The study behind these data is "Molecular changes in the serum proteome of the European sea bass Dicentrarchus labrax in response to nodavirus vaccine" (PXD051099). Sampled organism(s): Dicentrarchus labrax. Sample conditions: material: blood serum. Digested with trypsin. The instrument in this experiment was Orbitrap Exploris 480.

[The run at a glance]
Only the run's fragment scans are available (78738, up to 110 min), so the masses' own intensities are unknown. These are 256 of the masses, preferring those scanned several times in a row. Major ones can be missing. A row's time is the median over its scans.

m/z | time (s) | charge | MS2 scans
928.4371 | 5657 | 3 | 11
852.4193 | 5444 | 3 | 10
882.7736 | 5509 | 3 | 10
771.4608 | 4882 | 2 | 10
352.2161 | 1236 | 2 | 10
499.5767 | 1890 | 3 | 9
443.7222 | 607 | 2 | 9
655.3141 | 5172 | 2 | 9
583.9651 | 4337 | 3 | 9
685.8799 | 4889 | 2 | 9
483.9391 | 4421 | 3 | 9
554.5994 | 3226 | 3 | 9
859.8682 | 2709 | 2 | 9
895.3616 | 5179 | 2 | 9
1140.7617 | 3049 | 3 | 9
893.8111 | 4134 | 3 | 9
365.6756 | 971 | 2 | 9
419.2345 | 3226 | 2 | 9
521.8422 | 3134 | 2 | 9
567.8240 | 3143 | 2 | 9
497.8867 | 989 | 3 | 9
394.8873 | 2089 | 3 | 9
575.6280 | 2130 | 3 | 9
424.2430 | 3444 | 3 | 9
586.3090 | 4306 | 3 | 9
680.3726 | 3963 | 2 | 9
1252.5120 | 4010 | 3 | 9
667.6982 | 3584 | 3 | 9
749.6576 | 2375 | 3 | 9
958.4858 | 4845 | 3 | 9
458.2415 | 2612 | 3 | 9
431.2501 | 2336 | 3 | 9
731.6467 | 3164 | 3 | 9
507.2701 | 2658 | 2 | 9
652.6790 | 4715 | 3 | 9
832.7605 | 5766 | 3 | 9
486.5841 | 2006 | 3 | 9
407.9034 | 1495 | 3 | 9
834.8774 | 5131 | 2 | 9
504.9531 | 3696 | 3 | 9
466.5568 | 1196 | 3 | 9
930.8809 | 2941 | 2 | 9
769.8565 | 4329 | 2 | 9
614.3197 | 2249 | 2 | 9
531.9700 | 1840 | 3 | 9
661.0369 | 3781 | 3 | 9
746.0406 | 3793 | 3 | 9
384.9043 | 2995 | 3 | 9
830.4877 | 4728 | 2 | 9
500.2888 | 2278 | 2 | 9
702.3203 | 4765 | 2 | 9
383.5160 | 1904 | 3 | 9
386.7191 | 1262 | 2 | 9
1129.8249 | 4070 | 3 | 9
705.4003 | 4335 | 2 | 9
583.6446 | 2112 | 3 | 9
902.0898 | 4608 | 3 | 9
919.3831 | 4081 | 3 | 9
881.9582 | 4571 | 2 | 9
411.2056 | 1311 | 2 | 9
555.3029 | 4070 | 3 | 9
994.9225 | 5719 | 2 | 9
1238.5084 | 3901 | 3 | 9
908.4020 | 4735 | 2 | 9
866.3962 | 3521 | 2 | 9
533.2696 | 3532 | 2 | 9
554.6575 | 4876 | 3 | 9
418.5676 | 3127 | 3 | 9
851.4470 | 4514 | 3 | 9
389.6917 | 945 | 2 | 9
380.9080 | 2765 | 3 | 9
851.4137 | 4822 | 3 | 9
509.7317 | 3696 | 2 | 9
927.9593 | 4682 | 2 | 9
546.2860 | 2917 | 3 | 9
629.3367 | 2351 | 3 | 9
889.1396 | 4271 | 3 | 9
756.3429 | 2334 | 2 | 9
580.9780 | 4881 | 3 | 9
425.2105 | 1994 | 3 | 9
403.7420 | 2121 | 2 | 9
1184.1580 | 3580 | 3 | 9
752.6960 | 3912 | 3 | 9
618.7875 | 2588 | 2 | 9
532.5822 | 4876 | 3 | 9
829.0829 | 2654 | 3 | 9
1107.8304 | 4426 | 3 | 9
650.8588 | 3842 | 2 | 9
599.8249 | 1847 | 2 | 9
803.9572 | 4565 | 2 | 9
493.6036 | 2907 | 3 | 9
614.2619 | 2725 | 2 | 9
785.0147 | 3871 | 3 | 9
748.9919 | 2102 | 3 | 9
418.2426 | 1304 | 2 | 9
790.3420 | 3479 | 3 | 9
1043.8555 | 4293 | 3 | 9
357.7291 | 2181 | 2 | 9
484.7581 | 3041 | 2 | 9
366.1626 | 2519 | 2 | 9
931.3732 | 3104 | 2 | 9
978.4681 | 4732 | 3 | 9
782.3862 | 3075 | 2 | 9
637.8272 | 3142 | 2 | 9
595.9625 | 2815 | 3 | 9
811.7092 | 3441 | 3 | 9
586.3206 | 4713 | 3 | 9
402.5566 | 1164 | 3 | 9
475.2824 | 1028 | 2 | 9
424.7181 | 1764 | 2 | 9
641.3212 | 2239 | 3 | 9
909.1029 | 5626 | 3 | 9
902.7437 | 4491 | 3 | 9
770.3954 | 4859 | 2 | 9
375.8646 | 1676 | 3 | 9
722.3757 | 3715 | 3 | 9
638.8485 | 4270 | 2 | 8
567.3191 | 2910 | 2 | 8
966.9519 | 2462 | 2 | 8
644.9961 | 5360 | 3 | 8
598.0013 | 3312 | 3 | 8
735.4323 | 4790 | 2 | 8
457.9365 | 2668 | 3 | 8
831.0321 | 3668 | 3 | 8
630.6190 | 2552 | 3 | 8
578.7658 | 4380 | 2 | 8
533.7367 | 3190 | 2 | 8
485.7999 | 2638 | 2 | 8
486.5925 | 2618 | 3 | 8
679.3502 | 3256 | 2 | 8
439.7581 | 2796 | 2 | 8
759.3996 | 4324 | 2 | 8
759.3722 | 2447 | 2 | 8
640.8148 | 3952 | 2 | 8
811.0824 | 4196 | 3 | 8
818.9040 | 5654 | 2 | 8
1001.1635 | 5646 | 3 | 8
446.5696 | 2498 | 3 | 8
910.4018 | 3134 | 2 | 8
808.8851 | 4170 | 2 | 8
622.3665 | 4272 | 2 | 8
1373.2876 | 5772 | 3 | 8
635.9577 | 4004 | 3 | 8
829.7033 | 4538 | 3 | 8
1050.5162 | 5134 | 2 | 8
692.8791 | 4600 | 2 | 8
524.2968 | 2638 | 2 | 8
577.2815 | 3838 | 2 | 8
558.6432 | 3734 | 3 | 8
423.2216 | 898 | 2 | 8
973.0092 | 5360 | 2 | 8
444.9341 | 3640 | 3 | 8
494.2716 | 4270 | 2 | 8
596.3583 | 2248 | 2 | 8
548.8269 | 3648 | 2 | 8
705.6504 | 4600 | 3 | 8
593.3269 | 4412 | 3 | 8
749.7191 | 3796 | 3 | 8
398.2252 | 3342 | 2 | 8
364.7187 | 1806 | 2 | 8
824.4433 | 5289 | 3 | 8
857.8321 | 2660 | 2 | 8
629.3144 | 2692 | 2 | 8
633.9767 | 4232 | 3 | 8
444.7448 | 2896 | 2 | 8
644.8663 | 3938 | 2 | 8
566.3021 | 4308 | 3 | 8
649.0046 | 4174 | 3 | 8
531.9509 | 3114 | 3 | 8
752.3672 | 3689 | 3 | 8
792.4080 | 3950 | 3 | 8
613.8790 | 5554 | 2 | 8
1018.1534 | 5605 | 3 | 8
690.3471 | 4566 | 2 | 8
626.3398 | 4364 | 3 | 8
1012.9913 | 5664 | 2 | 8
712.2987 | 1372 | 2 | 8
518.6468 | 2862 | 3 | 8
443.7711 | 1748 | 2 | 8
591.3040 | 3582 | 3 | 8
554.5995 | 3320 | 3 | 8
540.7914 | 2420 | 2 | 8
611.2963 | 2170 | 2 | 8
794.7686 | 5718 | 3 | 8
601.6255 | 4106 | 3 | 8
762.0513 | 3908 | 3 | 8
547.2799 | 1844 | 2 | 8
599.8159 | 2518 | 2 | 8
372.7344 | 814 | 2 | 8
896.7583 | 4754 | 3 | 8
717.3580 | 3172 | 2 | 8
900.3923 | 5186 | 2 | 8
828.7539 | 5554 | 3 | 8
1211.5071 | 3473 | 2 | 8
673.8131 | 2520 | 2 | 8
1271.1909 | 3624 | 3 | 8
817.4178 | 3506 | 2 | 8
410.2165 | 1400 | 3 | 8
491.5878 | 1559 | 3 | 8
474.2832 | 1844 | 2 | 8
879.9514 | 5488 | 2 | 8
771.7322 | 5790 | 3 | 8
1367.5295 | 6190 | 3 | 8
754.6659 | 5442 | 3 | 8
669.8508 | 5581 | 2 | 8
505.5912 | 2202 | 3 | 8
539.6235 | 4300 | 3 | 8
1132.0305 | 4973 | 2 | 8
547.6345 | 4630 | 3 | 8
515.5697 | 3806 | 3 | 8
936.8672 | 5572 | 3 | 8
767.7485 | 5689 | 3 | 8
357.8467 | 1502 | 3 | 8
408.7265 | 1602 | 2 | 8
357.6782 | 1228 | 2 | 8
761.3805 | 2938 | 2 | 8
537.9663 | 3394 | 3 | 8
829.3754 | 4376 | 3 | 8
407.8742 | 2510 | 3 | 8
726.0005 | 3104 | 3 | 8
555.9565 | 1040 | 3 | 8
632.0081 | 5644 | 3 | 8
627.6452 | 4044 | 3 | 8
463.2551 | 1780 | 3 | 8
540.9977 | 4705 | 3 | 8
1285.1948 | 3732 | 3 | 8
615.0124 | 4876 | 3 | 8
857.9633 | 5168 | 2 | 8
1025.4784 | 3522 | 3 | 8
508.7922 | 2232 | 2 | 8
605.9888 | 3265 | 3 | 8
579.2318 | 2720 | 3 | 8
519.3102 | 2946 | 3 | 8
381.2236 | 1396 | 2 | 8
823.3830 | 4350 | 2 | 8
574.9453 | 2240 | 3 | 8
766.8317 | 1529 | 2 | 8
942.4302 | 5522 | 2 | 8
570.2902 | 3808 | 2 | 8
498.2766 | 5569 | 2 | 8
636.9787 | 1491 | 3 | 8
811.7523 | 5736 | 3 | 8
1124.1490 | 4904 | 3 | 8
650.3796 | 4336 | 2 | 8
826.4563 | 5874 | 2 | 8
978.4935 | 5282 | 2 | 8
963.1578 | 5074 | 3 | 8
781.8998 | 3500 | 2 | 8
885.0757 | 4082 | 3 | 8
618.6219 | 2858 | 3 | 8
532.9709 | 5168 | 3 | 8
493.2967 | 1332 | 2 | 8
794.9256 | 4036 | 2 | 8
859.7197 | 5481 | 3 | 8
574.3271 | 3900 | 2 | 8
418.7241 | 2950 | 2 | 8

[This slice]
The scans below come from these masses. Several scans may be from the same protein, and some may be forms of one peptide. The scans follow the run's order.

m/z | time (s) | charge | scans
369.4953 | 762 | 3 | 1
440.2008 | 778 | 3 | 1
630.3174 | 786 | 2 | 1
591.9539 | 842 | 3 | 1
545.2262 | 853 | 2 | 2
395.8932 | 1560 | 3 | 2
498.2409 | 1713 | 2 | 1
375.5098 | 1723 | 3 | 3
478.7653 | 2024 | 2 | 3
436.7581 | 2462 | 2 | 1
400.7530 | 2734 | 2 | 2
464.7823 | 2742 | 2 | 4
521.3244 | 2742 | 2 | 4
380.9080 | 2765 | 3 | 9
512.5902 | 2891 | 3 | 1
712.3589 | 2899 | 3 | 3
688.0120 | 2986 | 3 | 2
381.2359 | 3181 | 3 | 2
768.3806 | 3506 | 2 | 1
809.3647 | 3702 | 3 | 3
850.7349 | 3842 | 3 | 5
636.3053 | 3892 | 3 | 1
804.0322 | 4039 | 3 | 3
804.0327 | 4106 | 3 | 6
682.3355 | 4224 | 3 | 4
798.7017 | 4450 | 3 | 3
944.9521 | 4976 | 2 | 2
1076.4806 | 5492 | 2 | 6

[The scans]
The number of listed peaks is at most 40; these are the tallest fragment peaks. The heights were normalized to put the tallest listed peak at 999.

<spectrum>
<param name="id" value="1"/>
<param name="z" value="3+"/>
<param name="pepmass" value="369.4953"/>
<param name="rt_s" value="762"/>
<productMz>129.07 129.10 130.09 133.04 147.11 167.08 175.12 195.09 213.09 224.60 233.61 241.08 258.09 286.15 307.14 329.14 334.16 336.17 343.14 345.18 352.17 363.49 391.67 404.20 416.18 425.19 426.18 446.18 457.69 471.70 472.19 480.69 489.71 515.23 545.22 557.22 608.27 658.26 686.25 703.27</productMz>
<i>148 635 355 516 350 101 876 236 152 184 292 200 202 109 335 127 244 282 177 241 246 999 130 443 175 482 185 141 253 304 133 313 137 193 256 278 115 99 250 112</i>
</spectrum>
Fragment annotation:
m/z 147.11: y1+ +K
m/z 307.14: y2+ +C(cam)
m/z 404.20: y3+ +P
m/z 345.18: y5++ +RE
m/z 425.19: y6++ +C(cam)
m/z 489.71: y7++ +E
m/z 480.69: b7++
m/z 129.10: y1-H2O+
m/z 130.09: y1-NH3+
m/z 515.23: y4-H2O+
m/z 336.17: y5-H2O++
m/z 416.18: y6-H2O++
m/z 241.08: b2-NH3+
m/z 557.22: b4-NH3+
m/z 686.25: b5-NH3+
m/z 343.14: b5-H2O++
m/z 391.67: b6-H2O++
m/z 363.49: p-H2O+++
m/z 258.09: internal-PC(cam)
m/z 286.15: internal-RE
m/z 446.18: internal-EC(cam)R
m/z 133.04: immonium C(cam)
Shortlist:
#1 QEC(cam)REPC(cam)K: 0.99

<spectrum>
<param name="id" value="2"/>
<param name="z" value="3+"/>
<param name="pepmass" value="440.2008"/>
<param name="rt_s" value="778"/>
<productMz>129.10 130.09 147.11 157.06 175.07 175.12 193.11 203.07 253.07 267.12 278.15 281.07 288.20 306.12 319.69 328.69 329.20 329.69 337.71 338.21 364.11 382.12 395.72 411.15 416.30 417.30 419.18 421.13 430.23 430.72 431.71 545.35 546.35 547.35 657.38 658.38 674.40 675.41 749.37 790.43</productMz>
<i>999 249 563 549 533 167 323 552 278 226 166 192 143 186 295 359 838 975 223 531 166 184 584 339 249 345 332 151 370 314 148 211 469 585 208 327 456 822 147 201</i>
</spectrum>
Fragment annotation:
m/z 147.11: y1+ +K
m/z 129.10: y1-H2O+
m/z 130.09: y1-NH3+
Shortlist:
#1 (pyro)-QEC(cam)REPC(cam)KTK: 0.60

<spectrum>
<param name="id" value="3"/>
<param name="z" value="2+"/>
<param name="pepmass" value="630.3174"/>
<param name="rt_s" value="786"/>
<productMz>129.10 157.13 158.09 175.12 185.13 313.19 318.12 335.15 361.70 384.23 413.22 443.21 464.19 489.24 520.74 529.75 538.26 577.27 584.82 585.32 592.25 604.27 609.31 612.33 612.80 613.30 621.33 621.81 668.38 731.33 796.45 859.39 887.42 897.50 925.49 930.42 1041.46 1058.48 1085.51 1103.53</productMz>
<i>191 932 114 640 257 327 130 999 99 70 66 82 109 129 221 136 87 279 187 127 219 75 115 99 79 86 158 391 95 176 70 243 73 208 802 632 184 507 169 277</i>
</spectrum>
Fragment annotation:
m/z 175.12: y1+ +R
m/z 335.15: y2+ +C(cam)
m/z 464.19: y3+ +E
m/z 592.25: y4+ +Q
m/z 538.26: y8++
m/z 185.13: b2+ +AI
m/z 313.19: b3+ +Q
m/z 384.23: b4+ +A
m/z 668.38: b6+ +QR
m/z 796.45: b7+ +Q
m/z 925.49: b8+ +E
m/z 1085.51: b9+ +C(cam)
m/z 158.09: y1-NH3+
m/z 318.12: y2-NH3+
m/z 731.33: y5-NH3+
m/z 859.39: y6-NH3+
m/z 930.42: y7-NH3+
m/z 1058.48: y8-NH3+
m/z 529.75: y8-NH3++
m/z 157.13: a2+
m/z 897.50: a8+
m/z 621.81: p-NH3++
m/z 413.22: internal-QRQ
Shortlist:
#1 AIQAQRQEC(cam)R: 0.99

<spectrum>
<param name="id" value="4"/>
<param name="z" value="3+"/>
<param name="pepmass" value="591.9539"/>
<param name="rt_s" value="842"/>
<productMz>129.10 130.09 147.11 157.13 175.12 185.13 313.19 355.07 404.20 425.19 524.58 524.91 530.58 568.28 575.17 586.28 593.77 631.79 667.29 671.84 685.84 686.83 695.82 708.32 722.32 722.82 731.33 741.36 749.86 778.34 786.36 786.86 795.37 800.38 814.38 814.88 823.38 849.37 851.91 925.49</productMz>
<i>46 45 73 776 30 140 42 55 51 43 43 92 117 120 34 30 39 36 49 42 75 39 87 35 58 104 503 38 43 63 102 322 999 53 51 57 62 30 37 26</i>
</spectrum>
Against scan 3, the neutral mass is about 514.22 Da heavier. Recurring here: that scan's b2+, b3+ and b8+. Moved by the same mass, divided by the ion's charge: that scan's y2+ to 849.37 (y6+ here), y8++ to 795.37 (y12++ here).
Fragment annotation:
m/z 147.11: y1+ +K
m/z 404.20: y3+ +PC(cam)
m/z 849.37: y6+ +C(cam)RE
m/z 425.19: y6++
m/z 631.79: y9++ +RQE
m/z 695.82: y10++ +Q
m/z 731.33: y11++ +A
m/z 795.37: y12++ +Q
m/z 530.58: y12+++
m/z 851.91: y13++ +I
m/z 568.28: y13+++
m/z 185.13: b2+ +AI
m/z 313.19: b3+ +Q
m/z 925.49: b8+
m/z 685.84: b11++ +C(cam)RE
m/z 814.38: b13++ +PC(cam)
m/z 129.10: y1-H2O+
m/z 130.09: y1-NH3+
m/z 722.32: y11-H2O++
m/z 722.82: y11-NH3++
m/z 786.36: y12-H2O++
m/z 786.86: y12-NH3++
m/z 157.13: a2+
m/z 586.28: p-NH3+++
m/z 814.88: b13++ iso1
Shortlist:
#1 AIQAQRQEC(cam)REPC(cam)K: 0.99

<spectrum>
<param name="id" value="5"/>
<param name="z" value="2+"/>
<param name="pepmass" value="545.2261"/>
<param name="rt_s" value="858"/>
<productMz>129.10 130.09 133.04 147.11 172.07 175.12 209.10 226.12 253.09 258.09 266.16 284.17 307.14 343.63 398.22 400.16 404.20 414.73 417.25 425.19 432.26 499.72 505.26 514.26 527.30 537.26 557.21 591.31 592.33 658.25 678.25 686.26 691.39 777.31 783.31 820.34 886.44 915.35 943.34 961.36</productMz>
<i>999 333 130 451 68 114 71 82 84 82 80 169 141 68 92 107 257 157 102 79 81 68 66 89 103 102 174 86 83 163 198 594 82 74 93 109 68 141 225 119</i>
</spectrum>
Compared with scan 1, the neutral mass is about 17.03 Da lighter. Shared peaks include scan 1's y1+, y2+, y3+ and y6++.
Fragment annotation:
m/z 147.11: y1+ +K
m/z 307.14: y2+ +C(cam)
m/z 404.20: y3+ +P
m/z 425.19: y6++ +C(cam)RE
m/z 557.21: b4+
m/z 686.26: b5+ +E
m/z 343.63: b5++
m/z 783.31: b6+ +P
m/z 943.34: b7+ +C(cam)
m/z 129.10: y1-H2O+
m/z 130.09: y1-NH3+
m/z 915.35: a7+
m/z 133.04: immonium C(cam)
Shortlist:
#1 (pyro)-QEC(cam)REPC(cam)K: 0.99

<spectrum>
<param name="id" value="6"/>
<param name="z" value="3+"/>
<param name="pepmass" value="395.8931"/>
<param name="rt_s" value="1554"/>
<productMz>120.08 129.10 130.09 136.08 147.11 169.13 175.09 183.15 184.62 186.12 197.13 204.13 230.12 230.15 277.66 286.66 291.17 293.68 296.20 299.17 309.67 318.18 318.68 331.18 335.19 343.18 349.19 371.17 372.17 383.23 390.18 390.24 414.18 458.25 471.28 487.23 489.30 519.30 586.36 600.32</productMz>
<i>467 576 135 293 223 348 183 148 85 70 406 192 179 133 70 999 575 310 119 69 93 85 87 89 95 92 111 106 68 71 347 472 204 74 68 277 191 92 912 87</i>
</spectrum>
Fragment annotation:
m/z 147.11: y1+ +K
m/z 204.13: y2+ +G
m/z 291.17: y3+ +S
m/z 390.24: y4+ +V
m/z 489.30: y5+ +V
m/z 586.36: y6+ +P
m/z 293.68: y6++
m/z 230.15: b2+ +TK
m/z 390.18: b3+ +C(cam)
m/z 487.23: b4+ +P
m/z 600.32: b5+ +I
m/z 349.19: b6++ +P
m/z 129.10: y1-H2O+
m/z 130.09: y1-NH3+
m/z 186.12: y2-H2O+
m/z 372.17: b3-H2O+
m/z 169.13: internal-PV-CO
m/z 197.13: internal-PV
m/z 296.20: internal-PVV
m/z 371.17: internal-C(cam)PI
Shortlist:
#1 TKC(cam)PIPVVSGK: 0.99

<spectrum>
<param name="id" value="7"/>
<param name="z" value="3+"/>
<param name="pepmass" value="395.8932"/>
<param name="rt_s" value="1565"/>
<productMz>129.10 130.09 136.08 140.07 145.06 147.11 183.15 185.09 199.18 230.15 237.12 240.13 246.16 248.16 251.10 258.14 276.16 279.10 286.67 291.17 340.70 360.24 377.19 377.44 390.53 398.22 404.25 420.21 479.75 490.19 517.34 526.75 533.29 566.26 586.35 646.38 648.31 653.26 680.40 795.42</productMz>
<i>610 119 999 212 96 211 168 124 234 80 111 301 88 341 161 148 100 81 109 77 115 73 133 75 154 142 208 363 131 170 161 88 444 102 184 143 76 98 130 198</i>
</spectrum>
Same precursor as scan 6 and at about the same time. The peaks in common include scan 6's b2+, y1+, y3+ and y6+.
Fragment annotation:
m/z 147.11: y1+ +K
m/z 291.17: y3+ +SG
m/z 586.35: y6+ +PVV
m/z 230.15: b2+ +TK
m/z 129.10: y1-H2O+
m/z 130.09: y1-NH3+
Shortlist:
#1 TKC(cam)PIPVVSGK: 0.90
Likely co-fragmented peptide: QTYDYLKEK (3+, m/z 396.54): y2+ 276.16, y3+ 404.25, y4+ 517.34, y5+ 680.40, y6+ 795.42

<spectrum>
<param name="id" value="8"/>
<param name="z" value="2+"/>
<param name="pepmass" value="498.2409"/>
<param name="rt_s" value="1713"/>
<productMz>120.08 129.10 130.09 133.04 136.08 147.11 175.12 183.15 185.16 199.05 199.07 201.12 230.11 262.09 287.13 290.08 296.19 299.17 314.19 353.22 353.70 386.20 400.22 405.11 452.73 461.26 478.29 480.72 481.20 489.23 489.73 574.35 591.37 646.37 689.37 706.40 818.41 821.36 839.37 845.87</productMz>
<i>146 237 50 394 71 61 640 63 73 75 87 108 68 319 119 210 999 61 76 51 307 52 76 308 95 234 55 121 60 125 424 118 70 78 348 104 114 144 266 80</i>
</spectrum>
Fragment annotation:
m/z 175.12: y1+ +R
m/z 591.37: y4+ +IFR
m/z 296.19: y4++
m/z 706.40: y5+ +D
m/z 353.70: y5++
m/z 290.08: b2+ +C(cam)E
m/z 405.11: b3+ +D
m/z 821.36: b6+ +IFR
m/z 314.19: y2-NH3+
m/z 461.26: y3-NH3+
m/z 574.35: y4-NH3+
m/z 689.37: y5-NH3+
m/z 818.41: y6-NH3+
m/z 133.04: a1+
m/z 262.09: a2+
m/z 489.23: p-H2O++
m/z 489.73: p-NH3++
m/z 120.08: immonium F
Shortlist:
#1 C(cam)EDIFRR: 0.95

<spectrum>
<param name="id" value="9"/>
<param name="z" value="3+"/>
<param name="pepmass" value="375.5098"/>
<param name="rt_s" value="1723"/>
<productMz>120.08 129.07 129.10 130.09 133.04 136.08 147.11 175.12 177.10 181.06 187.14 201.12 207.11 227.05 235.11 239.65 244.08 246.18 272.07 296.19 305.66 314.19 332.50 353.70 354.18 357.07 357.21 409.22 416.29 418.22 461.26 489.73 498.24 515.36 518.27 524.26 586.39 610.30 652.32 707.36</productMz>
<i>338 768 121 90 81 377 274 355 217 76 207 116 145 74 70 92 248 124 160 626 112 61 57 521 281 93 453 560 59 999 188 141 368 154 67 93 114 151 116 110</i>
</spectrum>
Against scan 8, the neutral mass is about 129.04 Da heavier. Recurring here: that scan's y1+, y4++ and y5++.
Fragment annotation:
m/z 175.12: y1+ +R
m/z 239.65: y3++ +FR
m/z 296.19: y4++ +I
m/z 353.70: y5++ +D
m/z 418.22: y6++ +E
m/z 498.24: y7++ +C(cam)
m/z 332.50: y7+++
m/z 314.19: y2-NH3+
m/z 461.26: y3-NH3+
m/z 409.22: y6-H2O++
m/z 489.73: y7-NH3++
m/z 272.07: b2-H2O+
m/z 120.08: immonium F
m/z 133.04: immonium C(cam)
Shortlist:
#1 EC(cam)EDIFRR: 0.99

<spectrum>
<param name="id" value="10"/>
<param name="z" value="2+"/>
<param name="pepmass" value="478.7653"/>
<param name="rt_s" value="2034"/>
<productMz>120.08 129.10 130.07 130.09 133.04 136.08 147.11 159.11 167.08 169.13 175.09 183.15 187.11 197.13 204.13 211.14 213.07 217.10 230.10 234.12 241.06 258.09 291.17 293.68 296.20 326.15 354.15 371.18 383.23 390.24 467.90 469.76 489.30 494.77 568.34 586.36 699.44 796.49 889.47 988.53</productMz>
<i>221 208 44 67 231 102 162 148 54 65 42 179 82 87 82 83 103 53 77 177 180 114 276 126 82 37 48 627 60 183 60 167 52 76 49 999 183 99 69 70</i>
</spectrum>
Relative to scan 6, the neutral mass is about 229.14 Da lighter. Recurring here: scan 6's y1+, y2+, y3+, y4+, y5+, y6+ and y6++. Moved by the same mass: scan 6's b4+ to 258.09 (b2+ here), b5+ to 371.18 (b3+ here).
Fragment annotation:
m/z 147.11: y1+ +K
m/z 204.13: y2+ +G
m/z 291.17: y3+ +S
m/z 390.24: y4+ +V
m/z 489.30: y5+ +V
m/z 586.36: y6+ +P
m/z 293.68: y6++
m/z 699.44: y7+ +I
m/z 796.49: y8+ +P
m/z 258.09: b2+ +C(cam)P
m/z 371.18: b3+ +I
m/z 129.10: y1-H2O+
m/z 130.09: y1-NH3+
m/z 187.11: y2-NH3+
m/z 568.34: y6-H2O+
m/z 133.04: a1+
m/z 230.10: a2+
m/z 469.76: p-H2O++
m/z 169.13: internal-PV-CO
m/z 183.15: internal-PI-CO
m/z 197.13: internal-PV
m/z 211.14: internal-PI
m/z 296.20: internal-PVV
m/z 383.23: internal-PVVS
Shortlist:
#1 C(cam)PIPVVSGK: 0.99

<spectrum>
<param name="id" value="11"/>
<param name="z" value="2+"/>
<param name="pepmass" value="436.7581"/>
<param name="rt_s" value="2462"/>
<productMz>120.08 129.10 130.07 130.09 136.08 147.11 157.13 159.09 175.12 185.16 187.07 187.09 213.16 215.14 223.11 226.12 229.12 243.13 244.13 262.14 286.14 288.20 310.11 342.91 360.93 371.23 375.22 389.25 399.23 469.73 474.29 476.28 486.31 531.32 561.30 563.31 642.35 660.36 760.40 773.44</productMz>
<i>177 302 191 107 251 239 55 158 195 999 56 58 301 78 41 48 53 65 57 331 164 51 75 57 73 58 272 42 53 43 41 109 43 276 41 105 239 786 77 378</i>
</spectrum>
Fragment annotation:
m/z 147.11: y1+ +K
m/z 262.14: y2+ +D
m/z 375.22: y3+ +L
m/z 474.29: y4+ +V
m/z 531.32: y5+ +G
m/z 660.36: y6+ +Q(deam)
m/z 773.44: y7+ +L
m/z 213.16: b2+ +VL
m/z 399.23: b4+ +Q(deam)G
m/z 129.10: y1-H2O+
m/z 130.09: y1-NH3+
m/z 244.13: y2-H2O+
m/z 642.35: y6-H2O+
m/z 185.16: a2+
m/z 371.23: a4+
m/z 187.07: internal-Q(deam)G
m/z 215.14: internal-LQ(deam)-CO
m/z 229.12: internal-LD
m/z 243.13: internal-LQ(deam)
m/z 286.14: internal-Q(deam)GV
Shortlist:
#1 VLQ(deam)GVLDK: 0.99

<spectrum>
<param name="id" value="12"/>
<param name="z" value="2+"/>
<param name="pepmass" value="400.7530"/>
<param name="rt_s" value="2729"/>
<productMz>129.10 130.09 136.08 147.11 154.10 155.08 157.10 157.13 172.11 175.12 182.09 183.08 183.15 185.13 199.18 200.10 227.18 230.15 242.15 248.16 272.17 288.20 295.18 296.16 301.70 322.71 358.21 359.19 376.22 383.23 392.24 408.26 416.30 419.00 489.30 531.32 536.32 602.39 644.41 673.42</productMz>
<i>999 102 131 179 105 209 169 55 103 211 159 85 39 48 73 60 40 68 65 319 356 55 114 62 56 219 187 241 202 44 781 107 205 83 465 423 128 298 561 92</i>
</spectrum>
Fragment annotation:
m/z 175.12: y1+ +R
m/z 288.20: y2+ +I
m/z 416.30: y3+ +K
m/z 531.32: y4+ +D
m/z 644.41: y5+ +L
m/z 322.71: y5++
m/z 157.10: b2+ +GV
m/z 129.10: a2+
m/z 392.24: p-NH3++
Shortlist:
#1 GVLDKIR: 0.98

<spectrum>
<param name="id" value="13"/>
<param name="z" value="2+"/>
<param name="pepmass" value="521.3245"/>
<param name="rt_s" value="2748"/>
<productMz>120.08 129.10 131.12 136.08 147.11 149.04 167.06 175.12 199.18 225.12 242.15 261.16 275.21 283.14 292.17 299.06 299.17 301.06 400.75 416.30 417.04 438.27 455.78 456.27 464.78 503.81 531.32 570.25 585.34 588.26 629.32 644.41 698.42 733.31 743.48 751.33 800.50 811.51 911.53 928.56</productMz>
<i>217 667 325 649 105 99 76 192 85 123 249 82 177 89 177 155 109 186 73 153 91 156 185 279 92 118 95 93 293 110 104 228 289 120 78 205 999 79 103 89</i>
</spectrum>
Compared with scan 12, the neutral mass is about 241.14 Da heavier. Recurring here: that scan's y1+, y3+, y4+ and y5+.
Fragment annotation:
m/z 175.12: y1+ +R
m/z 416.30: y3+ +KI
m/z 531.32: y4+ +D
m/z 644.41: y5+ +L
m/z 743.48: y6+ +V
m/z 800.50: y7+ +G
m/z 400.75: y7++
m/z 928.56: y8+ +Q
m/z 464.78: y8++
m/z 242.15: b2+ +LQ
m/z 299.17: b3+ +G
m/z 911.53: y8-NH3+
m/z 455.78: y8-H2O++
m/z 456.27: y8-NH3++
m/z 225.12: b2-NH3+
Shortlist:
#1 LQGVLDKIR: 0.99

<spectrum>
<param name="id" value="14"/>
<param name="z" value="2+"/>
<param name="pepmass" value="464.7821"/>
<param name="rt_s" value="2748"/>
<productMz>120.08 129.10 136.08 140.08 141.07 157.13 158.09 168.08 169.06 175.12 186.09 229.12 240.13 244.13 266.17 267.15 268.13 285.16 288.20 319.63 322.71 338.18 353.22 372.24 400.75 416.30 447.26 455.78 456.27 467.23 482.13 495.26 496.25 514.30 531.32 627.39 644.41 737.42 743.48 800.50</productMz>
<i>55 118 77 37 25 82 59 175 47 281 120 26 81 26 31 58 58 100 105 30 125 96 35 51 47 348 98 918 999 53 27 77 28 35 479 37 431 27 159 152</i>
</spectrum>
Against scan 13, this peptide measures about 113.08 Da lighter. The peaks in common include scan 13's y1+, y3+, y4+, y5+, y6+, y7+ and y7++. Moved by the same mass: scan 13's b3+ to 186.09 (b2+ here).
Fragment annotation:
m/z 175.12: y1+ +R
m/z 288.20: y2+ +I
m/z 416.30: y3+ +K
m/z 531.32: y4+ +D
m/z 266.17: y4++
m/z 644.41: y5+ +L
m/z 322.71: y5++
m/z 743.48: y6+ +V
m/z 372.24: y6++
m/z 800.50: y7+ +G
m/z 400.75: y7++
m/z 186.09: b2+ +QG
m/z 285.16: b3+ +V
m/z 514.30: y4-NH3+
m/z 627.39: y5-NH3+
m/z 168.08: b2-H2O+
m/z 169.06: b2-NH3+
m/z 267.15: b3-H2O+
m/z 268.13: b3-NH3+
m/z 495.26: b5-H2O+
m/z 496.25: b5-NH3+
m/z 737.42: b7-NH3+
m/z 158.09: a2+
m/z 455.78: p-H2O++
m/z 456.27: p-NH3++
m/z 229.12: internal-LD
m/z 244.13: internal-DK
Shortlist:
#1 QGVLDKIR: 0.99

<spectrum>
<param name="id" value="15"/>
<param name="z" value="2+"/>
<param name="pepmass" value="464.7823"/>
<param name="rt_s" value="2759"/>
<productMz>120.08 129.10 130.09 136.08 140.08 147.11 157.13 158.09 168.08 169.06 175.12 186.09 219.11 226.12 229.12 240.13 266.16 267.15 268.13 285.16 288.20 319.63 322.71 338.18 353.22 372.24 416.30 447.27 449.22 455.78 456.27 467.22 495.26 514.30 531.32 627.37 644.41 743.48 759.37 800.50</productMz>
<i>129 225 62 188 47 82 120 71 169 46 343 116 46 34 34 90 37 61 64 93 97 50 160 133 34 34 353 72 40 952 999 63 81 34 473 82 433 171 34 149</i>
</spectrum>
The same precursor as scan 14 and at about the same time. Shared peaks include that scan's y3+, y4+, y4++, y5+, y5++, y6+, y6++ and y7+.
Fragment annotation:
m/z 175.12: y1+ +R
m/z 288.20: y2+ +I
m/z 416.30: y3+ +K
m/z 531.32: y4+ +D
m/z 266.16: y4++
m/z 644.41: y5+ +L
m/z 322.71: y5++
m/z 743.48: y6+ +V
m/z 372.24: y6++
m/z 800.50: y7+ +G
m/z 186.09: b2+ +QG
m/z 285.16: b3+ +V
m/z 514.30: y4-NH3+
m/z 168.08: b2-H2O+
m/z 169.06: b2-NH3+
m/z 267.15: b3-H2O+
m/z 268.13: b3-NH3+
m/z 495.26: b5-H2O+
m/z 158.09: a2+
m/z 455.78: p-H2O++
m/z 456.27: p-NH3++
m/z 229.12: internal-LD
Shortlist:
#1 QGVLDKIR: 0.99

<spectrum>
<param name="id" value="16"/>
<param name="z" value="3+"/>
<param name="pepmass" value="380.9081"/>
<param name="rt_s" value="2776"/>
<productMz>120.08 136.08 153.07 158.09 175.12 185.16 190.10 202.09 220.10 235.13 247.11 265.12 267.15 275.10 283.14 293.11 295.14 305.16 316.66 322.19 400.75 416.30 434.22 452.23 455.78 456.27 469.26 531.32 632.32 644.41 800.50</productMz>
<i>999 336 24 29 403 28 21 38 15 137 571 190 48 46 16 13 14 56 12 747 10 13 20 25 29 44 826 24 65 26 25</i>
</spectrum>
Relative to scan 13, this peptide measures about 99.07 Da heavier. The peaks in common include that scan's y1+, y3+, y4+, y5+, y7+ and y7++.
Fragment annotation:
m/z 175.12: y1+ +R
m/z 416.30: y3+ +KI
m/z 531.32: y4+ +D
m/z 644.41: y5+ +L
m/z 800.50: y7+ +GV
m/z 400.75: y7++
m/z 158.09: y1-NH3+
m/z 455.78: y8-H2O++
m/z 456.27: y8-NH3++
m/z 185.16: a2+
Shortlist:
#1 VLQGVLDKIR: 0.90

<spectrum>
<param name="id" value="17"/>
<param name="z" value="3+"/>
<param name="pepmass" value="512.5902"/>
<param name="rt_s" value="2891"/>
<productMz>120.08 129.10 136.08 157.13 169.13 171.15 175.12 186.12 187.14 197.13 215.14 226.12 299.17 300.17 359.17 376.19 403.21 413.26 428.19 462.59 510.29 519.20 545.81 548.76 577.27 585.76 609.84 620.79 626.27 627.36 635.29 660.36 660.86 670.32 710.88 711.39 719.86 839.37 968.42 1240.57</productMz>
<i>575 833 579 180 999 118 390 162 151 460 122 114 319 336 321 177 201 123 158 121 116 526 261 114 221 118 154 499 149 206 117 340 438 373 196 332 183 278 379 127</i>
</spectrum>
Fragment annotation:
m/z 175.12: y1+ +R
m/z 839.37: y6+
m/z 968.42: y7+ +E
m/z 548.76: y8++ +K
m/z 577.27: y9++ +G
m/z 1240.57: y10+ +S
m/z 620.79: y10++
m/z 670.32: y11++ +V
m/z 719.86: y12++ +V
m/z 197.13: b2+ +PV
m/z 169.13: a2+
m/z 120.08: immonium F
Shortlist:
#1 PVVSGKEC(cam)EDIFR: 0.99

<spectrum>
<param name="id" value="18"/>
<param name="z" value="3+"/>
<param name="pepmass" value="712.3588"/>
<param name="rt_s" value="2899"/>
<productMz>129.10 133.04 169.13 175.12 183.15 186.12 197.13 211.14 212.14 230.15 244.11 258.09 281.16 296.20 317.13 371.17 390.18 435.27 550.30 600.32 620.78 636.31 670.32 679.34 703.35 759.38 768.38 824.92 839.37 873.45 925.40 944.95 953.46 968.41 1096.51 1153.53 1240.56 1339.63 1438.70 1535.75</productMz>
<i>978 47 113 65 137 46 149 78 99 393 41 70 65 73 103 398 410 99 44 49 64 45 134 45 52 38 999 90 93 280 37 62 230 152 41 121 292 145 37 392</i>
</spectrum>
Compared with scan 17, the neutral mass is about 599.31 Da heavier. Recurring here: scan 17's y1+, y6+, y7+, y10+, y10++ and y11++.
Fragment annotation:
m/z 175.12: y1+ +R
m/z 435.27: y3+ +IF
m/z 550.30: y4+ +D
m/z 679.34: y5+ +E
m/z 839.37: y6+ +C(cam)
m/z 968.41: y7+ +E
m/z 1096.51: y8+ +K
m/z 1153.53: y9+ +G
m/z 1240.56: y10+ +S
m/z 620.78: y10++
m/z 1339.63: y11+ +V
m/z 670.32: y11++
m/z 1438.70: y12+ +V
m/z 1535.75: y13+ +P
m/z 768.38: y13++
m/z 824.92: y14++ +I
m/z 873.45: y15++ +P
m/z 953.46: y16++ +C(cam)
m/z 230.15: b2+ +TK
m/z 390.18: b3+ +C(cam)
m/z 600.32: b5+ +PI
m/z 759.38: y13-H2O++
m/z 944.95: y16-NH3++
m/z 212.14: b2-H2O+
m/z 169.13: internal-PV-CO
m/z 183.15: internal-PI-CO
m/z 186.12: internal-GK
m/z 197.13: internal-PV
m/z 211.14: internal-PI
m/z 258.09: internal-C(cam)P
m/z 296.20: internal-PVV
m/z 371.17: internal-C(cam)PI
m/z 133.04: immonium C(cam)
Shortlist:
#1 TKC(cam)PIPVVSGKEC(cam)EDIFR: 0.99

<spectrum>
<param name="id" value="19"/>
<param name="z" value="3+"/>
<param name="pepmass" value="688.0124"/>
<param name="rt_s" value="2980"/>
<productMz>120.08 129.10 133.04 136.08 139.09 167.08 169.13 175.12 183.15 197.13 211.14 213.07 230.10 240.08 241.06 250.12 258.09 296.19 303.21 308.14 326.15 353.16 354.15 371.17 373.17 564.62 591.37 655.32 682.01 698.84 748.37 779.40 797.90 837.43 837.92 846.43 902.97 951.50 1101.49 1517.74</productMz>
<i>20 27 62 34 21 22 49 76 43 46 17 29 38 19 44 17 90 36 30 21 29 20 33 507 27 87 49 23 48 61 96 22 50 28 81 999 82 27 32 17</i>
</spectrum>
Relative to scan 8, the neutral mass is about 1066.55 Da heavier. The peaks in common include scan 8's y1+, y4+ and y4++.
Fragment annotation:
m/z 175.12: y1+ +R
m/z 591.37: y4+ +IFR
m/z 296.19: y4++
m/z 655.32: y10++
m/z 698.84: y11++ +S
m/z 748.37: y12++ +V
m/z 797.90: y13++ +V
m/z 846.43: y14++ +P
m/z 564.62: y14+++
m/z 902.97: y15++ +I
m/z 951.50: y16++ +P
m/z 258.09: b2+ +C(cam)P
m/z 371.17: b3+ +I
m/z 837.43: y14-H2O++
m/z 837.92: y14-NH3++
m/z 240.08: b2-H2O+
m/z 353.16: b3-H2O+
m/z 133.04: a1+
m/z 230.10: a2+
m/z 682.01: p-H2O+++
m/z 169.13: internal-PV-CO
m/z 183.15: internal-PI-CO
m/z 197.13: internal-PV
m/z 211.14: internal-PI
m/z 120.08: immonium F
Shortlist:
#1 C(cam)PIPVVSGKEC(cam)EDIFRR: 0.99

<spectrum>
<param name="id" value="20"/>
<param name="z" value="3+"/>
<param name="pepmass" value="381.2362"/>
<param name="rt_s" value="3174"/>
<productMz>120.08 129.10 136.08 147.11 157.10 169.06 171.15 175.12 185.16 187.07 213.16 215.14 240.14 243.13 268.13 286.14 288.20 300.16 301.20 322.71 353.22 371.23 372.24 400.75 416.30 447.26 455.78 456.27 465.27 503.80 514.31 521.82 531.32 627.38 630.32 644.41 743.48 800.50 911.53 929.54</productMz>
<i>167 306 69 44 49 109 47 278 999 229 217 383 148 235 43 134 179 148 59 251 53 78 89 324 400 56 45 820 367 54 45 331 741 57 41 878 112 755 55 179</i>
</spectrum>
Against scan 16, the neutral mass is about 0.98 Da heavier. The peaks in common include that scan's y1+, y3+, y4+, y5+, y7+ and y7++.
Fragment annotation:
m/z 175.12: y1+ +R
m/z 288.20: y2+ +I
m/z 416.30: y3+ +K
m/z 531.32: y4+ +D
m/z 644.41: y5+ +L
m/z 322.71: y5++
m/z 743.48: y6+ +V
m/z 372.24: y6++
m/z 800.50: y7+ +G
m/z 400.75: y7++
m/z 929.54: y8+ +Q(deam)
m/z 465.27: y8++
m/z 521.82: y9++ +L
m/z 213.16: b2+ +VL
m/z 627.38: y5-NH3+
m/z 911.53: y8-H2O+
m/z 456.27: y8-H2O++
m/z 185.16: a2+
m/z 129.10: internal-GV-CO
m/z 157.10: internal-GV
m/z 187.07: internal-Q(deam)G
m/z 215.14: internal-LQ(deam)-CO
m/z 243.13: internal-LQ(deam)
m/z 286.14: internal-Q(deam)GV
m/z 300.16: internal-LQ(deam)G
Shortlist:
#1 VLQ(deam)GVLDKIR: 0.99

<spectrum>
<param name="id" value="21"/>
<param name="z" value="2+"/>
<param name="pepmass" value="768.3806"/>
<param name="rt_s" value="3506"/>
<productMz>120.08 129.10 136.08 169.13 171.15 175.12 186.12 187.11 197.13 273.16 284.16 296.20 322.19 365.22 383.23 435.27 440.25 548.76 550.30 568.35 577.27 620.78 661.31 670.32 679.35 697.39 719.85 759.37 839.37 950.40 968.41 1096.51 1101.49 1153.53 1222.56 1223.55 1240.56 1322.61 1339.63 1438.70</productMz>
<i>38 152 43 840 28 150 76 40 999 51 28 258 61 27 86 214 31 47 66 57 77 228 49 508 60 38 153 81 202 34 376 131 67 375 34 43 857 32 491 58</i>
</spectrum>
Same neutral mass as scan 17, at another charge, but 10 min later. Recurring here: scan 17's y6+, y7+, y8++, y9++, y10+, y10++, y11++ and y12++.
Fragment annotation:
m/z 175.12: y1+ +R
m/z 322.19: y2+ +F
m/z 435.27: y3+ +I
m/z 550.30: y4+ +D
m/z 839.37: y6+ +C(cam)E
m/z 968.41: y7+ +E
m/z 1096.51: y8+ +K
m/z 548.76: y8++
m/z 1153.53: y9+ +G
m/z 577.27: y9++
m/z 1240.56: y10+ +S
m/z 620.78: y10++
m/z 1339.63: y11+ +V
m/z 670.32: y11++
m/z 1438.70: y12+ +V
m/z 719.85: y12++
m/z 197.13: b2+ +PV
m/z 296.20: b3+ +V
m/z 383.23: b4+ +S
m/z 440.25: b5+ +G
m/z 568.35: b6+ +K
m/z 697.39: b7+ +E
m/z 1101.49: b10+ +C(cam)ED
m/z 950.40: y7-H2O+
m/z 1222.56: y10-H2O+
m/z 1322.61: y11-NH3+
m/z 661.31: y11-H2O++
m/z 365.22: b4-H2O+
m/z 169.13: a2+
m/z 759.37: p-H2O++
m/z 186.12: internal-GK
m/z 187.11: internal-VS
m/z 273.16: internal-SGK
m/z 120.08: immonium F
Shortlist:
#1 PVVSGKEC(cam)EDIFR: 0.99

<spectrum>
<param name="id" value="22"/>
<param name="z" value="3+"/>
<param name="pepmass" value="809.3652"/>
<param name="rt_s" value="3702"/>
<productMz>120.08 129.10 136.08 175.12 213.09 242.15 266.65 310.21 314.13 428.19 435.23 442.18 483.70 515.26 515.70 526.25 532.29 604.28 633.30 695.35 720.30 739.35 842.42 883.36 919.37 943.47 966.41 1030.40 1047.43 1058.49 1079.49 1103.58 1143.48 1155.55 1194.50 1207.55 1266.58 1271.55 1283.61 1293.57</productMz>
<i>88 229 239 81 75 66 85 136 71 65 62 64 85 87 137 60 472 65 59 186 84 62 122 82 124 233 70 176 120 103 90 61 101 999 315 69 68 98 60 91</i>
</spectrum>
Fragment annotation:
m/z 175.12: y1+ +R
m/z 435.23: y3+ +PY
m/z 532.29: y4+ +P
m/z 266.65: y4++
m/z 695.35: y5+ +Y
m/z 842.42: y6+ +F
m/z 943.47: y7+ +T
m/z 1058.49: y8+ +D
m/z 1155.55: y9+ +P
m/z 1283.61: y10+ +Q
m/z 720.30: b7+
m/z 883.36: b8+ +Y
m/z 442.18: b8++
m/z 1030.40: b9+ +M(ox)
m/z 515.70: b9++
m/z 1143.48: b10+ +I
m/z 1271.55: b11+ +Q
m/z 515.26: y4-NH3+
m/z 1266.58: y10-NH3+
m/z 633.30: y10-H2O++
m/z 1207.55: b11-CH4SO+
m/z 213.09: internal-PD
m/z 242.15: internal-IQ
m/z 314.13: internal-PDT
m/z 120.08: immonium F
m/z 136.08: immonium Y
Shortlist:
#1 GGKDSQM(ox)YM(ox)IQPDTFYPPYR: 0.99

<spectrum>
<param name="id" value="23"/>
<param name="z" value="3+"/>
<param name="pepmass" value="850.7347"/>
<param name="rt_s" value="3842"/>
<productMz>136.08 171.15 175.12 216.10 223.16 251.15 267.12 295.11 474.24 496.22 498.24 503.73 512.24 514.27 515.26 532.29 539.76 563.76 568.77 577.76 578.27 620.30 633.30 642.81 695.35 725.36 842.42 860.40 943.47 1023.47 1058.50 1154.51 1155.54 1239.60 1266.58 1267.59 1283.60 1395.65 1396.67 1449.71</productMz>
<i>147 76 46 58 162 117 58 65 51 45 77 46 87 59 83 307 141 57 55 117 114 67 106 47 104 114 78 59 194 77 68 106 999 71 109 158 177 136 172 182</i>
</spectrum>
Against scan 22, the neutral mass is about 124.11 Da heavier. The peaks in common include scan 22's y1+, y4+, y5+, y6+, y7+, y8+, y9+ and y10+. Shifted by that mass, divided by the ion's charge: that scan's b9+ to 1154.51 (b10+ here), b9++ to 577.76 (b10++ here), b10+ to 1267.59 (b11+ here), b11+ to 1395.65 (b12+ here).
Fragment annotation:
m/z 175.12: y1+ +R
m/z 532.29: y4+ +PPY
m/z 695.35: y5+ +Y
m/z 842.42: y6+ +F
m/z 943.47: y7+ +T
m/z 1058.50: y8+ +D
m/z 1155.54: y9+ +P
m/z 1283.60: y10+ +Q
m/z 514.27: b5+
m/z 860.40: b8+ +SQM
m/z 1023.47: b9+ +Y
m/z 512.24: b9++
m/z 1154.51: b10+ +M
m/z 577.76: b10++
m/z 1267.59: b11+ +I
m/z 1395.65: b12+ +Q
m/z 515.26: y4-NH3+
m/z 1266.58: y10-NH3+
m/z 633.30: y10-H2O++
m/z 503.73: b9-NH3++
m/z 1239.60: a11+
m/z 216.10: internal-SQ
m/z 267.12: internal-MY-CO
m/z 295.11: internal-MY
m/z 136.08: immonium Y
Shortlist:
#1 RGGKDSQMYMIQPDTFYPPYR: 0.99

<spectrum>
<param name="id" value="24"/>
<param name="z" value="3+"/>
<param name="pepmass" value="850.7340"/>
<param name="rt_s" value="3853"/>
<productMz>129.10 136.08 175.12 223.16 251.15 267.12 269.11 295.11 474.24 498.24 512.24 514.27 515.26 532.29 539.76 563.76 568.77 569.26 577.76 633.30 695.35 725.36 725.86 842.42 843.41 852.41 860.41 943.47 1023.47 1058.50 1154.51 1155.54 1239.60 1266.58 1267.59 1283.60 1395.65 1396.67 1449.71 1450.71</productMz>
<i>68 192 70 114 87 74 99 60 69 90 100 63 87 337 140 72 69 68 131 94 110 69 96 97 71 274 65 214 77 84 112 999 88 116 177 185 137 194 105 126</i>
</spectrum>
Same precursor as scan 23 and at about the same time. Shared peaks include that scan's y1+, y4+, y5+, y6+, y7+, y8+, y9+ and y10+.
Fragment annotation:
m/z 175.12: y1+ +R
m/z 532.29: y4+ +PPY
m/z 695.35: y5+ +Y
m/z 842.42: y6+ +F
m/z 943.47: y7+ +T
m/z 1058.50: y8+ +D
m/z 1155.54: y9+ +P
m/z 1283.60: y10+ +Q
m/z 514.27: b5+
m/z 860.41: b8+ +SQM
m/z 1023.47: b9+ +Y
m/z 512.24: b9++
m/z 1154.51: b10+ +M
m/z 577.76: b10++
m/z 1267.59: b11+ +I
m/z 1395.65: b12+ +Q
m/z 515.26: y4-NH3+
m/z 1266.58: y10-NH3+
m/z 633.30: y10-H2O++
m/z 1239.60: a11+
m/z 267.12: internal-MY-CO
m/z 295.11: internal-MY
m/z 136.08: immonium Y
m/z 1396.67: b12+ iso1
Shortlist:
#1 RGGKDSQMYMIQPDTFYPPYR: 0.99

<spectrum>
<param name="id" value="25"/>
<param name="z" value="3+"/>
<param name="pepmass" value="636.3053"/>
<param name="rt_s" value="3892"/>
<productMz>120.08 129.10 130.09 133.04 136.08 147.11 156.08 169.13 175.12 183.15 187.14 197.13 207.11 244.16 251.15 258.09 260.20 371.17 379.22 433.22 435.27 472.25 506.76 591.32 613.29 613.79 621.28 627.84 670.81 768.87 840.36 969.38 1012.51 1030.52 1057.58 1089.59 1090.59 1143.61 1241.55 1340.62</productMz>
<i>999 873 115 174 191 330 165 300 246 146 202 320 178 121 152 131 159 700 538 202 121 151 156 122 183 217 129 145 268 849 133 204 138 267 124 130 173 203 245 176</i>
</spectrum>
Fragment annotation: none
Shortlist: no peptide assigned

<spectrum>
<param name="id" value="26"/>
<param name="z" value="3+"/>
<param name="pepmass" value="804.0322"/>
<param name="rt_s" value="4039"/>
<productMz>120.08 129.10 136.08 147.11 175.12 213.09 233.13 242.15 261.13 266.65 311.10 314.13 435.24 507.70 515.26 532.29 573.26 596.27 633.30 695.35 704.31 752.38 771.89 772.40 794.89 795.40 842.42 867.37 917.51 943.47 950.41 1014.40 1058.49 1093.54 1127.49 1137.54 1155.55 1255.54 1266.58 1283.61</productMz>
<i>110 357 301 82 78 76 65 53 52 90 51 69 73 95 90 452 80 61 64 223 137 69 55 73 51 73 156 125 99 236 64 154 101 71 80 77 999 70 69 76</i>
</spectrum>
Compared with scan 22, this peptide measures about 16.00 Da lighter. The peaks in common include that scan's y4+, y4++, y5+, y6+, y7+, y8+, y9+ and y10+. Shifted by that mass, divided by the ion's charge: that scan's b7+ to 704.31, b8+ to 867.37, b9+ to 1014.40, b9++ to 507.70, b10+ to 1127.49.
Fragment annotation:
m/z 175.12: y1+ +R
m/z 435.24: y3+ +PY
m/z 532.29: y4+ +P
m/z 266.65: y4++
m/z 695.35: y5+ +Y
m/z 842.42: y6+ +F
m/z 943.47: y7+ +T
m/z 1058.49: y8+ +D
m/z 1155.55: y9+ +P
m/z 1283.61: y10+ +Q
m/z 573.26: b6+
m/z 704.31: b7+ +M
m/z 867.37: b8+ +Y
m/z 1014.40: b9+ +M(ox)
m/z 507.70: b9++
m/z 1127.49: b10+ +I
m/z 1255.54: b11+ +Q
m/z 515.26: y4-NH3+
m/z 1137.54: y9-H2O+
m/z 1266.58: y10-NH3+
m/z 633.30: y10-H2O++
m/z 950.41: b9-CH4SO+
m/z 213.09: internal-PD
m/z 233.13: internal-M(ox)I-CO
m/z 242.15: internal-IQ
m/z 261.13: internal-M(ox)I
m/z 314.13: internal-PDT
m/z 120.08: immonium F
m/z 136.08: immonium Y
Shortlist:
#1 GGKDSQMYM(ox)IQPDTFYPPYR: 0.99

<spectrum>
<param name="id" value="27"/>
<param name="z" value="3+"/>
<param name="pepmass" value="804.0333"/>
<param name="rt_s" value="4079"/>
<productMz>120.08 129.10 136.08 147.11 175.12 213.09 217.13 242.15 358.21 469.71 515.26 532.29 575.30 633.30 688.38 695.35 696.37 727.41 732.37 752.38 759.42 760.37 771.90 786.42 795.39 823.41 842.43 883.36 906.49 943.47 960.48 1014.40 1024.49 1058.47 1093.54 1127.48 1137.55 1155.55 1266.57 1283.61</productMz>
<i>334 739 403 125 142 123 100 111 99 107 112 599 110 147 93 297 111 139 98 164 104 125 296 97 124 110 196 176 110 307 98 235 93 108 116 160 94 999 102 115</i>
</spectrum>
Same precursor as scan 26. A modification may sit on another residue here, which would move the fragments between the two sites. The peaks in common include scan 26's b10+, y1+, y4+, y5+, y6+, y7+, y9+ and y10+.
Fragment annotation:
m/z 175.12: y1+ +R
m/z 532.29: y4+ +PPY
m/z 695.35: y5+ +Y
m/z 842.43: y6+ +F
m/z 943.47: y7+ +T
m/z 1155.55: y9+ +PD
m/z 1283.61: y10+ +Q
m/z 883.36: b8+
m/z 1014.40: b9+ +M
m/z 1127.48: b10+ +I
m/z 515.26: y4-NH3+
m/z 1137.55: y9-H2O+
m/z 1266.57: y10-NH3+
m/z 633.30: y10-H2O++
m/z 213.09: internal-PD
m/z 242.15: internal-IQ
m/z 120.08: immonium F
m/z 136.08: immonium Y
Shortlist:
#1 GGKDSQM(ox)YMIQPDTFYPPYR: 0.90

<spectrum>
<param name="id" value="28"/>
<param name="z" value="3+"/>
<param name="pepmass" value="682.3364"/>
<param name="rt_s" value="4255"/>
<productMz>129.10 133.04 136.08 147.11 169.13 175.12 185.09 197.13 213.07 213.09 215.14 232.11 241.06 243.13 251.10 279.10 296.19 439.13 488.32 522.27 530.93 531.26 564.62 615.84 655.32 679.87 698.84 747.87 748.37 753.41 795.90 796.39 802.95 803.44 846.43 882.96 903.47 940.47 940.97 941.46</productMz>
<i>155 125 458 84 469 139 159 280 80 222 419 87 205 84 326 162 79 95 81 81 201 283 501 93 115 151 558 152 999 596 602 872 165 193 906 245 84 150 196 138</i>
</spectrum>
Fragment annotation:
m/z 175.12: y1+ +R
m/z 296.19: y4++ +IFR
m/z 655.32: y10++
m/z 698.84: y11++ +S
m/z 748.37: y12++ +V
m/z 846.43: y14++ +PV
m/z 564.62: y14+++
m/z 241.06: b2+ +C(pyrocam)P
m/z 213.07: a2+
m/z 133.04: immonium C(cam)
Shortlist:
#1 C(pyrocam)PIPVVSGKEC(cam)EDIFRR: 0.40

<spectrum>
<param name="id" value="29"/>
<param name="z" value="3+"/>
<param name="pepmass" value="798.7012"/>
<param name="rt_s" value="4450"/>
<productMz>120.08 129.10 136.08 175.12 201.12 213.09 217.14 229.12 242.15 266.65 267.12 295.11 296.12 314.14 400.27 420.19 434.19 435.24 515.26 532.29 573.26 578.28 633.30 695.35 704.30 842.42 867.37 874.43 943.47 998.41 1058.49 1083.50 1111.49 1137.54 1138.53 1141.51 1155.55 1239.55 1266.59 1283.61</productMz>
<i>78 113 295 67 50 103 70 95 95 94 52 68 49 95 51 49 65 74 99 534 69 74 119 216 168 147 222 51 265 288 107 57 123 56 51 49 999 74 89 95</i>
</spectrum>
Against scan 26, this peptide measures about 15.99 Da lighter. Shared peaks include that scan's y4+, y4++, y5+, y6+, y7+, y8+, y9+ and y10+. Moved by the same mass: scan 26's b9+ to 998.41, b10+ to 1111.49, b11+ to 1239.55.
Fragment annotation:
m/z 175.12: y1+ +R
m/z 435.24: y3+ +PY
m/z 532.29: y4+ +P
m/z 266.65: y4++
m/z 695.35: y5+ +Y
m/z 842.42: y6+ +F
m/z 943.47: y7+ +T
m/z 1058.49: y8+ +D
m/z 1155.55: y9+ +P
m/z 578.28: y9++
m/z 1283.61: y10+ +Q
m/z 573.26: b6+
m/z 704.30: b7+ +M
m/z 867.37: b8+ +Y
m/z 434.19: b8++
m/z 998.41: b9+ +M
m/z 1111.49: b10+ +I
m/z 1239.55: b11+ +Q
m/z 515.26: y4-NH3+
m/z 1137.54: y9-H2O+
m/z 1138.53: y9-NH3+
m/z 1266.59: y10-NH3+
m/z 633.30: y10-H2O++
m/z 1083.50: a10+
m/z 213.09: internal-PD
m/z 242.15: internal-IQ
m/z 267.12: internal-MY-CO
m/z 295.11: internal-MY
m/z 296.12: internal-PDT-H2O
m/z 314.14: internal-PDT
m/z 120.08: immonium F
m/z 136.08: immonium Y
Shortlist:
#1 GGKDSQMYMIQPDTFYPPYR: 0.99

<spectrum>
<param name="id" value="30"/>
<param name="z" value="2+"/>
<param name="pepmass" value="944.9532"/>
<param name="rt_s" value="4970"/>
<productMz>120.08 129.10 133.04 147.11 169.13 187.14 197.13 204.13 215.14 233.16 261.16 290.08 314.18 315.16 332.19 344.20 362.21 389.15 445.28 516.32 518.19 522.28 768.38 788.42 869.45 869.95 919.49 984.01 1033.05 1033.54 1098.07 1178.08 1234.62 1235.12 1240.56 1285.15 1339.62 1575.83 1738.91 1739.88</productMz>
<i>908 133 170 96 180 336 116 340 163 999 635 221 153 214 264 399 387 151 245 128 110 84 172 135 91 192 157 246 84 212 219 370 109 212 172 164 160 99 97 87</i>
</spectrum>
Fragment annotation:
m/z 1240.56: y10+
m/z 768.38: y13++ +PVV
m/z 1339.62: b12+
m/z 120.08: immonium F
m/z 133.04: immonium C(cam)
Shortlist:
#1 C(pyrocam)PIPVVSGKEC(cam)EDIFR: 0.40

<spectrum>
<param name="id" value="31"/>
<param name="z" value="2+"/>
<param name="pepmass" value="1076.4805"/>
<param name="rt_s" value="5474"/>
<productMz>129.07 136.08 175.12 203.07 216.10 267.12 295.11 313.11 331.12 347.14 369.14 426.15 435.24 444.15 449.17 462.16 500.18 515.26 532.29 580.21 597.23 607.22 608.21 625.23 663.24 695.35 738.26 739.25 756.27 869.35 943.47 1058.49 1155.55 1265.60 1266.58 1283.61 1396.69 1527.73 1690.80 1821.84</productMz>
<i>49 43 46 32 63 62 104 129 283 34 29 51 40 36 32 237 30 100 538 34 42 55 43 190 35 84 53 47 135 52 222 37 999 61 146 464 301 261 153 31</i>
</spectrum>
Relative to scan 29, this peptide measures about 242.14 Da lighter. Shared peaks include that scan's y1+, y3+, y4+, y5+, y7+, y8+, y9+ and y10+. Shifted by that mass: scan 29's b6+ to 331.12 (b3+ here), b7+ to 462.16 (b4+ here), b8+ to 625.23 (b5+ here), b9+ to 756.27 (b6+ here), b10+ to 869.35 (b7+ here).
Fragment annotation:
m/z 175.12: y1+ +R
m/z 435.24: y3+ +PY
m/z 532.29: y4+ +P
m/z 695.35: y5+ +Y
m/z 943.47: y7+ +TF
m/z 1058.49: y8+ +D
m/z 1155.55: y9+ +P
m/z 1283.61: y10+ +Q
m/z 1396.69: y11+ +I
m/z 1527.73: y12+ +M
m/z 1690.80: y13+ +Y
m/z 1821.84: y14+ +M
m/z 203.07: b2+ +DS
m/z 331.12: b3+ +Q
m/z 462.16: b4+ +M
m/z 625.23: b5+ +Y
m/z 756.27: b6+ +M
m/z 869.35: b7+ +I
m/z 515.26: y4-NH3+
m/z 1265.60: y10-H2O+
m/z 1266.58: y10-NH3+
m/z 313.11: b3-H2O+
m/z 444.15: b4-H2O+
m/z 607.22: b5-H2O+
m/z 608.21: b5-NH3+
m/z 738.26: b6-H2O+
m/z 739.25: b6-NH3+
m/z 597.23: a5+
m/z 216.10: internal-SQ
m/z 267.12: internal-MY-CO
m/z 295.11: internal-MY
m/z 347.14: internal-SQM
m/z 426.15: internal-MYM
m/z 136.08: immonium Y
Shortlist:
#1 DSQMYMIQPDTFYPPYR: 0.99

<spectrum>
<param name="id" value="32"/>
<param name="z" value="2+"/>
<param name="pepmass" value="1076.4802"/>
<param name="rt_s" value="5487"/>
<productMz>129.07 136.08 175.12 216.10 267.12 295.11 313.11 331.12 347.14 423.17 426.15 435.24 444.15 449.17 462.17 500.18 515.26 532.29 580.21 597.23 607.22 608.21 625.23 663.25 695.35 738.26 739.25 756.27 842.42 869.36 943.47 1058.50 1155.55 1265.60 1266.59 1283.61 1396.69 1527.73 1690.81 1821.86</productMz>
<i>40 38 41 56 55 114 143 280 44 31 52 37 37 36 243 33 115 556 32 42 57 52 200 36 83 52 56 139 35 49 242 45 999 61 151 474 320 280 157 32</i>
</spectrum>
The same precursor as scan 31 and at about the same time. The peaks in common include that scan's y5+, y7+, y8+, y9+, y10+, y11+, y12+ and y13+.
Fragment annotation:
m/z 175.12: y1+ +R
m/z 435.24: y3+ +PY
m/z 532.29: y4+ +P
m/z 695.35: y5+ +Y
m/z 842.42: y6+ +F
m/z 943.47: y7+ +T
m/z 1058.50: y8+ +D
m/z 1155.55: y9+ +P
m/z 1283.61: y10+ +Q
m/z 1396.69: y11+ +I
m/z 1527.73: y12+ +M
m/z 1690.81: y13+ +Y
m/z 331.12: b3+ +DSQ
m/z 462.17: b4+ +M
m/z 625.23: b5+ +Y
m/z 756.27: b6+ +M
m/z 869.36: b7+ +I
m/z 515.26: y4-NH3+
m/z 1265.60: y10-H2O+
m/z 1266.59: y10-NH3+
m/z 313.11: b3-H2O+
m/z 444.15: b4-H2O+
m/z 607.22: b5-H2O+
m/z 608.21: b5-NH3+
m/z 738.26: b6-H2O+
m/z 739.25: b6-NH3+
m/z 597.23: a5+
m/z 216.10: internal-SQ
m/z 267.12: internal-MY-CO
m/z 295.11: internal-MY
m/z 347.14: internal-SQM
m/z 423.17: internal-QMY
m/z 426.15: internal-MYM
m/z 136.08: immonium Y
Shortlist:
#1 DSQMYMIQPDTFYPPYR: 0.99

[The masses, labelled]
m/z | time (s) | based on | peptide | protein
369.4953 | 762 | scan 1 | QEC(cam)REPC(cam)K | fgb
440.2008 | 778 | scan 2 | (pyro)-QEC(cam)REPC(cam)KTK (uncertain) | fgb, if the peptide is right
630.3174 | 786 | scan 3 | AIQAQRQEC(cam)R | fgb
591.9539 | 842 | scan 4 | AIQAQRQEC(cam)REPC(cam)K | fgb
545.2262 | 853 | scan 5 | (pyro)-QEC(cam)REPC(cam)K | fgb
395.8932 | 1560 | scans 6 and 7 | TKC(cam)PIPVVSGK | fgb
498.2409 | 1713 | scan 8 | C(cam)EDIFRR | fgb
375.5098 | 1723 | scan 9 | EC(cam)EDIFRR | fgb
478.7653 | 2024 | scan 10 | C(cam)PIPVVSGK | fgb
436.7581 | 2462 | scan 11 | VLQ(deam)GVLDK | fgb
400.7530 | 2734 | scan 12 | GVLDKIR | fgb
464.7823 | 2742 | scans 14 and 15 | QGVLDKIR | fgb
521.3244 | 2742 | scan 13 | LQGVLDKIR | fgb
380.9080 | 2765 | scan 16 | VLQGVLDKIR | fgb
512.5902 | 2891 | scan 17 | PVVSGKEC(cam)EDIFR | fgb
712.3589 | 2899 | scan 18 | TKC(cam)PIPVVSGKEC(cam)EDIFR | fgb
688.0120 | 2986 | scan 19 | C(cam)PIPVVSGKEC(cam)EDIFRR | fgb
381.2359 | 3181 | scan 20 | VLQ(deam)GVLDKIR | fgb
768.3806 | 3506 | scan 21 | PVVSGKEC(cam)EDIFR | fgb
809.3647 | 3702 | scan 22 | GGKDSQM(ox)YM(ox)IQPDTFYPPYR | fgb
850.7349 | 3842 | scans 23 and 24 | RGGKDSQMYMIQPDTFYPPYR | fgb
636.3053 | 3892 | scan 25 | unassigned | -
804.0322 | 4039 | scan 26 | GGKDSQMYM(ox)IQPDTFYPPYR | fgb
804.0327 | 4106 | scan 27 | GGKDSQM(ox)YMIQPDTFYPPYR | fgb
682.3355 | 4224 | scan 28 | C(pyrocam)PIPVVSGKEC(cam)EDIFRR (only a guess) | fgb, if the peptide is right
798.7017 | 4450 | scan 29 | GGKDSQMYMIQPDTFYPPYR | fgb
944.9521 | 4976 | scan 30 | C(pyrocam)PIPVVSGKEC(cam)EDIFR (only a guess) | fgb, if the peptide is right
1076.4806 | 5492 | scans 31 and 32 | DSQMYMIQPDTFYPPYR | fgb

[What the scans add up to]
- Scans 1, 3, 4, 5, 6, 7, 8, 9, 10, 11, 12, 13, 14, 15, 16, 17, 18, 19, 20, 21, 22, 23, 24, 26, 27, 29, 31 and 32: 18 peptides of Fibrinogen beta chain (fgb, A0A8C4DSN1). These scans cover residues 200-209 and 218-270 of its 493 residues. Scans 2, 28 and 30 may belong here too.